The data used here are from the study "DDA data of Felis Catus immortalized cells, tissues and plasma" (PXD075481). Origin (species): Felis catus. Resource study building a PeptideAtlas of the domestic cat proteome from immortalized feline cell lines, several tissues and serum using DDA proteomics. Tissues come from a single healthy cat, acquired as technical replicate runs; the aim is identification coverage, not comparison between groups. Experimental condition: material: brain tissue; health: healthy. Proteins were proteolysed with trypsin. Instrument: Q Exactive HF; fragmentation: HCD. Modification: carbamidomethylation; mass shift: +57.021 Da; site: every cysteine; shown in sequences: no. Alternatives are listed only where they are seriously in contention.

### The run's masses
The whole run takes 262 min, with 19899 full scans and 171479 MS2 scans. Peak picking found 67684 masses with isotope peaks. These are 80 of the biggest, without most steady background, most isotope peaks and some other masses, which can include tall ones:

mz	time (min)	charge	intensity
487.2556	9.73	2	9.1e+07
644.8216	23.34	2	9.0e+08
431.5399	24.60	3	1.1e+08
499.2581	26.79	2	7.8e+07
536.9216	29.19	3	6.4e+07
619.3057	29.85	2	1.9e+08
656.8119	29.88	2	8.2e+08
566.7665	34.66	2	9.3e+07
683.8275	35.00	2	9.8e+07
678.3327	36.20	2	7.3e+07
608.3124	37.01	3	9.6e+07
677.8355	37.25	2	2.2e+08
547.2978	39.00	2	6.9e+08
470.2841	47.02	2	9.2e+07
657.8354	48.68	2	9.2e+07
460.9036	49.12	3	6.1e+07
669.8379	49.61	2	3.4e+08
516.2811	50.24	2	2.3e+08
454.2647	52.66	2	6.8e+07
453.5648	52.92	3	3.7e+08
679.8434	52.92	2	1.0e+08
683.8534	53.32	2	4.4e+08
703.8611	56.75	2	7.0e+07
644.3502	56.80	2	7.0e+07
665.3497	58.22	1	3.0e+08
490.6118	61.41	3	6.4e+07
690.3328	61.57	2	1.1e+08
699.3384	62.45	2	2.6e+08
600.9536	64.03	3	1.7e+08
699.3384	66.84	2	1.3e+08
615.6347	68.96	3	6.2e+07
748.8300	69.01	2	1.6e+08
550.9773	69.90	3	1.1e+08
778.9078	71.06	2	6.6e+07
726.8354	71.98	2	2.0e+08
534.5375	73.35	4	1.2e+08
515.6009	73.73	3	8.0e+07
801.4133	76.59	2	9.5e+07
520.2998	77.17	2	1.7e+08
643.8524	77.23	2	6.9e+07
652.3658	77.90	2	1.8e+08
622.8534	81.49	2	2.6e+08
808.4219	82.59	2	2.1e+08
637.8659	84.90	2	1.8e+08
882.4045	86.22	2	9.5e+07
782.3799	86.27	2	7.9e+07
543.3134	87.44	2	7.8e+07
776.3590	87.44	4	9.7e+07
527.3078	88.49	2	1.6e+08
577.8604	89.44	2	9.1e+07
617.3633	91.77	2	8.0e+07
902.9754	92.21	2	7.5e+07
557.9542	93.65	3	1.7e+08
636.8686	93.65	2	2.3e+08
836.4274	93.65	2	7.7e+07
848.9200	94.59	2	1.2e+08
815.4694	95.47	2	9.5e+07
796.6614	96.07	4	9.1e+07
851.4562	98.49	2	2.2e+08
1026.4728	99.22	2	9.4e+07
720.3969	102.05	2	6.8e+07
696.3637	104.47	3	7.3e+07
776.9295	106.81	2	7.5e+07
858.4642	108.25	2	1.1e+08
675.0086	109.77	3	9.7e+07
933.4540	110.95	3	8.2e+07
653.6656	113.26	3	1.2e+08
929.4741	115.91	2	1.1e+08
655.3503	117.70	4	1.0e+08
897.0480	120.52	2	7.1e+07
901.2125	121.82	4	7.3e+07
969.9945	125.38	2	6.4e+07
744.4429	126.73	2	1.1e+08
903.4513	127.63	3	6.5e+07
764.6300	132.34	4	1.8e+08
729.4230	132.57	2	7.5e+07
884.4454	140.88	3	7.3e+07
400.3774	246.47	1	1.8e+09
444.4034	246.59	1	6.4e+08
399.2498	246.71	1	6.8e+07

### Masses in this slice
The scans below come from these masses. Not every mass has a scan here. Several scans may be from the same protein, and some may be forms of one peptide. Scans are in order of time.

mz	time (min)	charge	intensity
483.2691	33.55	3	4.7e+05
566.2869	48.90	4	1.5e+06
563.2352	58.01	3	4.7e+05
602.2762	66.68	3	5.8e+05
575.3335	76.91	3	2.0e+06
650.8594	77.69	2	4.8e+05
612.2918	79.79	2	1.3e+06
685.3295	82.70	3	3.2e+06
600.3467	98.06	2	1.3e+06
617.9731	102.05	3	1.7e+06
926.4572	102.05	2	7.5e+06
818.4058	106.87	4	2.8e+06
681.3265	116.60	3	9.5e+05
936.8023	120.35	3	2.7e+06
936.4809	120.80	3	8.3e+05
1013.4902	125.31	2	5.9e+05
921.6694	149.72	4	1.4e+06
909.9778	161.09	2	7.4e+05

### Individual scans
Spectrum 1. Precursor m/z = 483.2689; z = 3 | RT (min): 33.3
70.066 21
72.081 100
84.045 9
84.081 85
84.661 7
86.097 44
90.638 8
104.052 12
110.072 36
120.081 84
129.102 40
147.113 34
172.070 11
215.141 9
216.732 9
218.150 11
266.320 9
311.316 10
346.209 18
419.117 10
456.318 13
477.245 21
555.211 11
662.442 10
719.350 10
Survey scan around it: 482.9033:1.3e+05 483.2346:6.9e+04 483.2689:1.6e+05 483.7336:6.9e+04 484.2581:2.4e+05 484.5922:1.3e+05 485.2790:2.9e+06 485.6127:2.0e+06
Leading candidate: KITLVSSGGGAMGAAK
How sure: high, 90%
Other candidates: none close
Protein: Flotillin (FLOT1, A0ABI8A189)
Explained peaks:
m/z 147.113: y1
m/z 218.150: y2
m/z 346.209: y4
m/z 477.245: y5
m/z 719.350: y9
m/z 456.318: b4
m/z 129.102: y1-H2O
m/z 172.070: int GGG
m/z 215.141: int IT
m/z 72.081: V immonium
m/z 84.081: K-NH3 immonium
m/z 86.097: L/I immonium
m/z 104.052: M immonium

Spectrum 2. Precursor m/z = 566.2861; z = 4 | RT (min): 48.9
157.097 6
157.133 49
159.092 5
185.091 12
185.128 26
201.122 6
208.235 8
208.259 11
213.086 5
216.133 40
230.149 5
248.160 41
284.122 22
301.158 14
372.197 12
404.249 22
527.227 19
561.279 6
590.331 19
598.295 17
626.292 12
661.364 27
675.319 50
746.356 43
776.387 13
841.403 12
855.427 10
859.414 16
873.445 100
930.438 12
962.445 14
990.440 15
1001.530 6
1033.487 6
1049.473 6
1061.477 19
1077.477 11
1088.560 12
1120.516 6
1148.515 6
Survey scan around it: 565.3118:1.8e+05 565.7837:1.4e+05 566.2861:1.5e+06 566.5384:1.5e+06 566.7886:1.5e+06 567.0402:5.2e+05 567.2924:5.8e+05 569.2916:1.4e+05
Leading candidate: IASGRPYNPSMSKPDAWGVTK
How sure: high, 90%
Other candidates: none close
Protein: Betaine--homocysteine S-methyltransferase 1 (BHMT, A0ABI7YFE4)
Explained peaks:
m/z 248.160: y2
m/z 404.249: y4
m/z 590.331: y5
m/z 661.364: y6
m/z 776.387: y7
m/z 873.445: y8
m/z 1001.530: y9
m/z 1088.560: y10
m/z 185.128: b2
m/z 230.149: y2-H2O
m/z 855.427: y8-H2O
m/z 157.133: a2
m/z 157.097: int GV
m/z 185.091: int PS
m/z 201.122: int VT
m/z 213.086: int PD
m/z 216.133: int SK
m/z 284.122: int PDA
m/z 372.197: int ASGR
m/z 527.227: int PDAWG
m/z 626.292: int PDAWGV
m/z 159.092: W immonium

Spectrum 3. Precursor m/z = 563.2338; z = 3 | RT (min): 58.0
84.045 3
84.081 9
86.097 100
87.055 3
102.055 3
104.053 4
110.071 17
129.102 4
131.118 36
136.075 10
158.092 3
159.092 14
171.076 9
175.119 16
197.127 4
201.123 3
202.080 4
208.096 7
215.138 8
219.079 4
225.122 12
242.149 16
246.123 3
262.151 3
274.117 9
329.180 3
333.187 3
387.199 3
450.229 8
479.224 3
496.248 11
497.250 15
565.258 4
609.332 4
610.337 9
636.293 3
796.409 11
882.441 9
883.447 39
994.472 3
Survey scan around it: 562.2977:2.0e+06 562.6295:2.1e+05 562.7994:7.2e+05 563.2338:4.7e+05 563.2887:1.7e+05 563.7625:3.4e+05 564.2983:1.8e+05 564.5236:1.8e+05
Leading candidate: DMGYHVSMMADSTSR
How sure: high, 90%
Other candidates: none close
Protein: V-type proton ATPase catalytic subunit A (ATP6V1A, A0ABI7XGE4)
Explained peaks:
m/z 175.119: y1
m/z 262.151: y2
m/z 450.229: y4
m/z 565.258: y5
m/z 636.293: y6
m/z 158.092: y1-NH3
m/z 219.079: a2
m/z 104.053: M immonium
m/z 110.071: H immonium
m/z 136.075: Y immonium
Apparently also in the isolation window: LQSWLYASR (2+, m/z 562.30): b2 242.149, b3 329.180, y3 333.187, y4 496.248, y5 609.332, y7 882.441

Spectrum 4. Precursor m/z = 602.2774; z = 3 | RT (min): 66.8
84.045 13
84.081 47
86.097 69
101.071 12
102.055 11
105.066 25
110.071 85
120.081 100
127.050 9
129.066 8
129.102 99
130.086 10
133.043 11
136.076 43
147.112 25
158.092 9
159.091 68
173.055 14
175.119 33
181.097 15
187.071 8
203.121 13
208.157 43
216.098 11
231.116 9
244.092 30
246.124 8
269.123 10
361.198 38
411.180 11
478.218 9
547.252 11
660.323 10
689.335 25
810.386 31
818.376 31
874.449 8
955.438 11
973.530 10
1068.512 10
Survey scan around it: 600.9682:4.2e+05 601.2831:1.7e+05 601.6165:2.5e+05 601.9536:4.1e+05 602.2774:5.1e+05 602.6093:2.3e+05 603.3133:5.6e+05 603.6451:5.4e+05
Leading candidate: GDAAVYCLHEAAGEWR
How sure: very high, 99%
Other candidates: none close
Protein: BTB domain-containing protein (KBTBD11, A0ABI7VX12)
Explained peaks:
m/z 175.119: y1
m/z 361.198: y2
m/z 689.335: y6
m/z 818.376: y7
m/z 955.438: y8
m/z 478.218: y8²⁺
m/z 1068.512: y9
m/z 173.055: b2
m/z 244.092: b3
m/z 158.092: y1-NH3
m/z 216.098: a3
m/z 101.071: int AG-CO
m/z 129.066: int AG
m/z 187.071: int DA
m/z 411.180: int CLH
m/z 84.045: E-H2O immonium
m/z 86.097: L/I immonium
m/z 102.055: E immonium
m/z 110.071: H immonium
m/z 133.043: C(cam) immonium
m/z 136.076: Y immonium
m/z 159.091: W immonium

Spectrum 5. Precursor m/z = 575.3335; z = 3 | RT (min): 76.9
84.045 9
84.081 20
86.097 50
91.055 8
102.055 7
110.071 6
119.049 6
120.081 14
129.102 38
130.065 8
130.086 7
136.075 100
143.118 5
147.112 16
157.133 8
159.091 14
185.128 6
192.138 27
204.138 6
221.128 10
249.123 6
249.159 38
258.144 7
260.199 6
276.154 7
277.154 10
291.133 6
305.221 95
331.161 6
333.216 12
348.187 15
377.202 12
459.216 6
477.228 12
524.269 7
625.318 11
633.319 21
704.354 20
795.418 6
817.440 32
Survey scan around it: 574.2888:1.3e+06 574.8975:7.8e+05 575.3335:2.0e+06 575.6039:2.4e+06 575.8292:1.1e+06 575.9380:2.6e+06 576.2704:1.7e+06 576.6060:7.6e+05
Leading candidate: AVGLPDELIQKGKDIK
How sure: low, 55%
Other candidates: QVEEELTHLQKKLK isolated at M+1 (very low, 10%); something unlisted (very low, 35%)
Protein: Fatty acid-binding protein, liver (FABP1, A0ABI7W3B5), if the peptide is right
Explained peaks (first sequence):
m/z 147.112: y1
m/z 260.199: y2
m/z 795.418: b8
m/z 129.102: y1-H2O
m/z 130.086: y1-NH3
m/z 143.118: a2
m/z 84.045: E-H2O immonium
m/z 84.081: K-NH3 immonium
m/z 86.097: L/I immonium
m/z 102.055: E immonium

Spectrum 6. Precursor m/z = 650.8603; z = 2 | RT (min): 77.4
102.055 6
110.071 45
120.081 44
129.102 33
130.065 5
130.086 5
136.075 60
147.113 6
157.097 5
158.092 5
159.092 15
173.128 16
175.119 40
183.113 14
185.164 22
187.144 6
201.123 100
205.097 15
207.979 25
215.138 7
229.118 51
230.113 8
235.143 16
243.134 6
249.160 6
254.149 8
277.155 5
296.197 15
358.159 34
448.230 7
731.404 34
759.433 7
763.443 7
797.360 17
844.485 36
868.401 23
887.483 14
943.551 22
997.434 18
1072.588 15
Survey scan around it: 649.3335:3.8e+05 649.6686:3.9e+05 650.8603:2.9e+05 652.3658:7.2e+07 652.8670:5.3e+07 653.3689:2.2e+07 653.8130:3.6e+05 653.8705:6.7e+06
Leading candidate: DIEVLSQEIVR
How sure: very high, 99%
Other candidates: none close
Protein: GRIP1 associated protein 1 (GRIPAP1, A0ABI7W379)
Explained peaks:
m/z 175.119: y1
m/z 731.404: y6
m/z 844.485: y7
m/z 943.551: y8
m/z 1072.588: y9
m/z 229.118: b2
m/z 358.159: b3
m/z 158.092: y1-NH3
m/z 201.123: a2
m/z 215.138: int IE-CO
m/z 243.134: int IE
m/z 102.055: E immonium

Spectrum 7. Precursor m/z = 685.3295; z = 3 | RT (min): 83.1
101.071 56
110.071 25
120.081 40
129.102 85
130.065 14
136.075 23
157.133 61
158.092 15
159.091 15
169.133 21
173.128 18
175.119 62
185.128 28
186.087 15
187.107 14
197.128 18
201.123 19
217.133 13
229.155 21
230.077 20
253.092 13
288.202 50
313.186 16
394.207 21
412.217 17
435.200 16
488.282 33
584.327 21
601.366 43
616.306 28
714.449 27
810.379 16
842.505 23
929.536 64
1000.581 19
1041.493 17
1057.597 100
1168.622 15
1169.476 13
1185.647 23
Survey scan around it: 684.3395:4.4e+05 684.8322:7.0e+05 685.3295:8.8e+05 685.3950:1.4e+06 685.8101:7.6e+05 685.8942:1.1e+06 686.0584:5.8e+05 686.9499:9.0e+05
Leading candidate: ISGVEGTKLDDEFLDMER
How sure: high, 90%
Other candidates: none close
Protein: BAR domain-containing protein (SH3GL3, A0ABI7XX88)
Explained peaks:
m/z 175.119: y1
m/z 435.200: y3
m/z 810.379: y6
m/z 1169.476: y9
m/z 201.123: b2
m/z 158.092: y1-NH3
m/z 173.128: a2
m/z 120.081: F immonium
Apparently also in the isolation window: ALQGASQIIAEIR (2+, m/z 685.40): b2 185.128, y2 288.202, b3 313.186, y4 488.282, y5 601.366, y6 714.449, y7 842.505, y8 929.536, y9 1000.581, y10 1057.597

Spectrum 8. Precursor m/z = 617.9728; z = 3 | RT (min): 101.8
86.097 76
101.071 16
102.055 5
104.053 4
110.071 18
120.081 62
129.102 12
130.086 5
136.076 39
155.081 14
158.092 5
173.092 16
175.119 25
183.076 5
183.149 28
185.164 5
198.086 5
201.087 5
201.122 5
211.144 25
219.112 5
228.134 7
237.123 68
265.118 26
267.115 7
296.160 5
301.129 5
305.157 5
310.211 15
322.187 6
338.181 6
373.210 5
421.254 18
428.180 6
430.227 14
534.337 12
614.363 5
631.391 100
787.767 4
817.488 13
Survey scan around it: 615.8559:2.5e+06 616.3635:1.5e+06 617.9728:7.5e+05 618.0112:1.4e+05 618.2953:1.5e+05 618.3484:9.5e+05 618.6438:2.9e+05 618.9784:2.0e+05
Leading candidate: TYYMSGGFQSVPIVFR
How sure: very high, 99%
Other candidates: none close
Protein: Pyruvate dehydrogenase E1 component subunit beta (PDHB, A0ABI7YSZ8)
Explained peaks:
m/z 175.119: y1
m/z 322.187: y2
m/z 421.254: y3
m/z 534.337: y4
m/z 631.391: y5
m/z 817.488: y7
m/z 265.118: b2
m/z 428.180: b3
m/z 158.092: y1-NH3
m/z 305.157: y2-NH3
m/z 614.363: y5-NH3
m/z 237.123: a2
m/z 183.149: int PI-CO
m/z 211.144: int PI
m/z 310.211: int VPI
m/z 86.097: L/I immonium
m/z 101.071: Q immonium
m/z 104.053: M immonium
m/z 120.081: F immonium
m/z 136.076: Y immonium

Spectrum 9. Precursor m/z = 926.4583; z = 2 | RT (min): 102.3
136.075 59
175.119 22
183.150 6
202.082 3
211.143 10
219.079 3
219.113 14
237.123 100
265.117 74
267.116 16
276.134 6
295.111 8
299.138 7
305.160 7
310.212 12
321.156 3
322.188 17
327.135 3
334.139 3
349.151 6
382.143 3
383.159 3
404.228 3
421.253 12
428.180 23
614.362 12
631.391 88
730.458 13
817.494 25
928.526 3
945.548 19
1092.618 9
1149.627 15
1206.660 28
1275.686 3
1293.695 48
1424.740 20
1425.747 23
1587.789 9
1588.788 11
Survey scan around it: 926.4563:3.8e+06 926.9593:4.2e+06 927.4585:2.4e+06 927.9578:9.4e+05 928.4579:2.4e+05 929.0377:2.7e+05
The same neutral mass as scan 8, at another charge. The peaks in common include scan 8's b2, b3, y1, y2, y3, y5 and y7.
Leading candidate: TYYMSGGFQSVPIVFR
How sure: very high, 99%
Other candidates: none close
Protein: Pyruvate dehydrogenase E1 component subunit beta (PDHB, A0ABI7YSZ8)
Explained peaks:
m/z 175.119: y1
m/z 322.188: y2
m/z 421.253: y3
m/z 631.391: y5
m/z 730.458: y6
m/z 817.494: y7
m/z 945.548: y8
m/z 1092.618: y9
m/z 1149.627: y10
m/z 1206.660: y11
m/z 1293.695: y12
m/z 1424.740: y13
m/z 1587.789: y14
m/z 265.117: b2
m/z 428.180: b3
m/z 305.160: y2-NH3
m/z 404.228: y3-NH3
m/z 614.362: y5-NH3
m/z 928.526: y8-NH3
m/z 1275.686: y12-H2O
m/z 237.123: a2
m/z 183.150: int PI-CO
m/z 202.082: int SGG
m/z 211.143: int PI
m/z 219.079: int MS
m/z 267.116: int YM-CO
m/z 276.134: int FQ
m/z 295.111: int YM
m/z 299.138: int YY-CO
m/z 310.212: int VPI
m/z 327.135: int YY
m/z 349.151: int SGGF
m/z 382.143: int YMS
m/z 136.075: Y immonium
m/z 1425.747: y13 13C
m/z 1588.788: y14 13C

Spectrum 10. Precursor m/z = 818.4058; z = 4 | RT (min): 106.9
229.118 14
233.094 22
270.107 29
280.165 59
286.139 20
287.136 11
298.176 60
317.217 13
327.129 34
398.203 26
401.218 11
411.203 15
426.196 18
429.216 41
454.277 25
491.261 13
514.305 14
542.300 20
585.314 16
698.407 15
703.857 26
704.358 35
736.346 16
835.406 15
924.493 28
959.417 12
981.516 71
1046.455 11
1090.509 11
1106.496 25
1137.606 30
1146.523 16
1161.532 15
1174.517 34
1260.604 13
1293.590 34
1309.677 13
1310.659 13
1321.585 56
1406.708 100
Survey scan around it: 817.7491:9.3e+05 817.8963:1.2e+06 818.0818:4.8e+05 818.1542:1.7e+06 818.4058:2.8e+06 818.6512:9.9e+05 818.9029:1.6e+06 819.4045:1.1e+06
Leading candidate: SQAEDMRVEGAFPVTMLPGDGVGPELMHAVK isolated at M+2
How sure: high, 90%
Other candidates: none close
Protein: Isocitrate dehydrogenase [NAD] subunit, mitochondrial (IDH3B, A0ABI7Z059)
Explained peaks:
m/z 317.217: y3
m/z 454.277: y4
m/z 585.314: y5
m/z 698.407: y6
m/z 924.493: y8
m/z 981.516: y9
m/z 491.261: y9²⁺
m/z 1137.606: y11
m/z 1406.708: y14
m/z 703.857: y14²⁺
m/z 287.136: b3
m/z 1046.455: b9
m/z 1174.517: b11
m/z 1321.585: b12
m/z 270.107: b3-NH3
m/z 1146.523: a11
m/z 1293.590: a12
m/z 229.118: int VE
m/z 233.094: int TM
m/z 280.165: int PVT-H2O
m/z 286.139: int VEG
m/z 298.176: int PVT
m/z 327.129: int PGDG
m/z 426.196: int PGDGV
m/z 429.216: int PVTM
m/z 542.300: int PVTML
m/z 704.358: y14²⁺ 13C

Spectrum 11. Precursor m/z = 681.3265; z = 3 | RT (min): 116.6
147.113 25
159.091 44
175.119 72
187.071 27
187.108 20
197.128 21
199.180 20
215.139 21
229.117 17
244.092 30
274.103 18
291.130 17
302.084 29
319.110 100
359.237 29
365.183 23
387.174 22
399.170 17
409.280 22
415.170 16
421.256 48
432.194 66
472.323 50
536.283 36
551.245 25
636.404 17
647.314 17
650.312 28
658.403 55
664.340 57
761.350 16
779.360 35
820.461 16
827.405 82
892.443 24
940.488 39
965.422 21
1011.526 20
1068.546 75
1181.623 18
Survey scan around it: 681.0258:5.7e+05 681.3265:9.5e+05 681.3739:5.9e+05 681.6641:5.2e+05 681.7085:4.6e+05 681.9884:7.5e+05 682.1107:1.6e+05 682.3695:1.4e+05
Leading candidate: ELGEGSTFGSALIEVGESMK isolated at M+1
How sure: high, 90%
Other candidates: none close
Protein: BAR domain-containing protein (SH3GL3, A0ABI7XX88)
Explained peaks:
m/z 147.113: y1
m/z 365.183: y3
m/z 551.245: y5
m/z 650.312: y6
m/z 779.360: y7
m/z 892.443: y8
m/z 965.422: b10
m/z 761.350: y7-H2O
m/z 215.139: a2

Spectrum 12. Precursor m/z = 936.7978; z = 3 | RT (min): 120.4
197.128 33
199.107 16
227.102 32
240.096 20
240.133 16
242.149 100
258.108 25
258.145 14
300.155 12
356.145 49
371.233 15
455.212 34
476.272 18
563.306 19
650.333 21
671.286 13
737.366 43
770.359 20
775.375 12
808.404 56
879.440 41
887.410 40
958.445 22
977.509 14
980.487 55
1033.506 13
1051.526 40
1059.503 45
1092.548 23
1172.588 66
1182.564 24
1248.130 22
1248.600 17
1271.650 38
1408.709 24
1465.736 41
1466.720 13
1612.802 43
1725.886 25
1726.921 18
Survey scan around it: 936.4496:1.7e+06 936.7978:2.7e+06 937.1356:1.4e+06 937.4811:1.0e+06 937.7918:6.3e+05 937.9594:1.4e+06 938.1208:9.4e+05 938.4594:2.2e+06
Leading candidate: unidentified

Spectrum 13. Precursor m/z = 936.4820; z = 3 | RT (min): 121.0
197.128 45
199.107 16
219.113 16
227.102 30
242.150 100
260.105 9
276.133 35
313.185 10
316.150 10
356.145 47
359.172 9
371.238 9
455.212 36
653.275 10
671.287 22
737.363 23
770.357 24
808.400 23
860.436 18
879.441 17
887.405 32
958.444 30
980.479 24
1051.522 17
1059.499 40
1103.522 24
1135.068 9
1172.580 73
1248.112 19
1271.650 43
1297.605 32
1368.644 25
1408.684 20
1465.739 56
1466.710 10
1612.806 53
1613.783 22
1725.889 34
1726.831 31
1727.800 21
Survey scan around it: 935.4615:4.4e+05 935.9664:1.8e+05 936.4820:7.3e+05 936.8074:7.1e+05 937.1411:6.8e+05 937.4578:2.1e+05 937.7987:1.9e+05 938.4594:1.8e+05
Leading candidate: AAVAPEEVSEVIFGHVLTAGCGQNPVR
How sure: very high, 99%
Other candidates: none close
Protein: Acetyl-CoA acetyltransferase 2 (HMGCLL1, A0ABI7Z4M2)
Explained peaks:
m/z 371.238: y3
m/z 887.405: y8
m/z 958.444: y9
m/z 1059.499: y10
m/z 1172.580: y11
m/z 1271.650: y12
m/z 1408.684: y13
m/z 1465.739: y14
m/z 1612.806: y15
m/z 1725.889: y16
m/z 1135.068: y21²⁺
m/z 1248.112: y23²⁺
m/z 242.150: b3
m/z 313.185: b4
m/z 197.128: int PV
m/z 199.107: int PE-CO
m/z 227.102: int PE
m/z 316.150: int EVS
m/z 356.145: int PEE
m/z 455.212: int PEEV
m/z 671.287: int PEEVSE

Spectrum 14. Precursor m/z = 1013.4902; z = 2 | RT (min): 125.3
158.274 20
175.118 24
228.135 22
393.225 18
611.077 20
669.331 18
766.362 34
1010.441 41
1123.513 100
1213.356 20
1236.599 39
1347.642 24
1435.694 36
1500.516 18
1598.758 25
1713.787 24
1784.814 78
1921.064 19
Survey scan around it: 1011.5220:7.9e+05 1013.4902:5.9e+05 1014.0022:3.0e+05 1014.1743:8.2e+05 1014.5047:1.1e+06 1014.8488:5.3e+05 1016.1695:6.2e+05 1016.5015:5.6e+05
Leading candidate: IKADYAQLLEDMQNAFR
How sure: high, 90%
Other candidates: none close
Protein: V-type proton ATPase catalytic subunit A (ATP6V1A, A0ABI7XGE4)
Explained peaks:
m/z 175.118: y1
m/z 393.225: y3
m/z 766.362: y6
m/z 1010.441: y8
m/z 1123.513: y9
m/z 1236.599: y10
m/z 1435.694: y12
m/z 1598.758: y13
m/z 1713.787: y14
m/z 1784.814: y15
m/z 1347.642: y11-NH3

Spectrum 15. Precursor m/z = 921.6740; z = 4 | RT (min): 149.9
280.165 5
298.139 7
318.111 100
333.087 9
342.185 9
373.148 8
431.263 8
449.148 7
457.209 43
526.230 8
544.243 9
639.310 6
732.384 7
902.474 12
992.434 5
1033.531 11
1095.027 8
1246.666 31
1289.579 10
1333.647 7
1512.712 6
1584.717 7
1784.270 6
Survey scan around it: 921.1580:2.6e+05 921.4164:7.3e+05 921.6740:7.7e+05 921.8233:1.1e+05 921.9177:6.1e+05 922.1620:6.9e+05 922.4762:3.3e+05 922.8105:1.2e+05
Leading candidate: MGEMPLMDSILCDGLTDAFHNYHMGITAENVAK isolated at M+2
How sure: low, 55%
Other candidates: something unlisted (low, 45%)
Protein: Acetyl-CoA acetyltransferase 2 (HMGCLL1, A0ABI7Z4M2), if the peptide is right
Explained peaks:
m/z 431.263: y4
m/z 732.384: y7
m/z 1033.531: y10
m/z 1333.647: y12
m/z 1095.027: y20²⁺
m/z 318.111: b3
m/z 449.148: b4
m/z 333.087: int CDG
m/z 342.185: int MPL
m/z 457.209: int PLMD
m/z 544.243: int PLMDS

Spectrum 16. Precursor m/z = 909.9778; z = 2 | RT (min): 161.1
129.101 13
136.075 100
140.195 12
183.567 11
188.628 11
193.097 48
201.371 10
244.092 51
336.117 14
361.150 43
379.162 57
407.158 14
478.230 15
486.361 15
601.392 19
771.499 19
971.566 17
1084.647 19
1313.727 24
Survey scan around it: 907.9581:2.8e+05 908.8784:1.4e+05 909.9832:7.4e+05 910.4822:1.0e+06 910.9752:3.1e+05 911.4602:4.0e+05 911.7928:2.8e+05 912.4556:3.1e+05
Leading candidate: ADGYVDNLAEAVDLLLK
How sure: very high, 99%
Other candidates: none close
Protein: Phospholysine phosphohistidine inorganic pyrophosphate phosphatase (LHPP, A0ABI7WPR4)
Explained peaks:
m/z 486.361: y4
m/z 601.392: y5
m/z 771.499: y7
m/z 971.566: y9
m/z 1084.647: y10
m/z 1313.727: y12
m/z 244.092: b3
m/z 407.158: b4
m/z 129.101: y1-H2O
m/z 379.162: a4
m/z 336.117: int DGY
m/z 136.075: Y immonium

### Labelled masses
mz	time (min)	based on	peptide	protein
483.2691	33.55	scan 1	KITLVSSGGGAMGAAK	FLOT1
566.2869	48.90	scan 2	IASGRPYNPSMSKPDAWGVTK	BHMT
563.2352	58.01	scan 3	DMGYHVSMMADSTSR	ATP6V1A
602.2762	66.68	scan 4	GDAAVYCLHEAAGEWR	KBTBD11
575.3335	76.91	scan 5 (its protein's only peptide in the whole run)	AVGLPDELIQKGKDIK (uncertain)	FABP1, if the peptide is right (rests on one peptide)
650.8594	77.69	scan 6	DIEVLSQEIVR	GRIPAP1
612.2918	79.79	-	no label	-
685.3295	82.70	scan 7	ISGVEGTKLDDEFLDMER	SH3GL3
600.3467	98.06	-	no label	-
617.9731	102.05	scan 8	TYYMSGGFQSVPIVFR	PDHB
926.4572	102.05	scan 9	TYYMSGGFQSVPIVFR	PDHB
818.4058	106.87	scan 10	SQAEDMRVEGAFPVTMLPGDGVGPELMHAVK isolated at M+2	IDH3B
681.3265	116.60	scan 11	ELGEGSTFGSALIEVGESMK isolated at M+1	SH3GL3
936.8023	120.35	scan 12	no label	-
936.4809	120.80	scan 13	AAVAPEEVSEVIFGHVLTAGCGQNPVR	HMGCLL1
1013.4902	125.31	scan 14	IKADYAQLLEDMQNAFR	ATP6V1A
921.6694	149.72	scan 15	MGEMPLMDSILCDGLTDAFHNYHMGITAENVAK isolated at M+2 (uncertain)	HMGCLL1, if the peptide is right
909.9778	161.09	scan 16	ADGYVDNLAEAVDLLLK	LHPP

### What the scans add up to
- Scans 3 and 14: 2 peptides of V-type proton ATPase catalytic subunit A (ATP6V1A, A0ABI7XGE4). These scans cover residues 340-354 and 598-614 of its 618 residues.
- Scans 7 and 11: 2 peptides of BAR domain-containing protein (SH3GL3, A0ABI7XX88). These scans cover residues 21-38 and 103-122 of its 288 residues.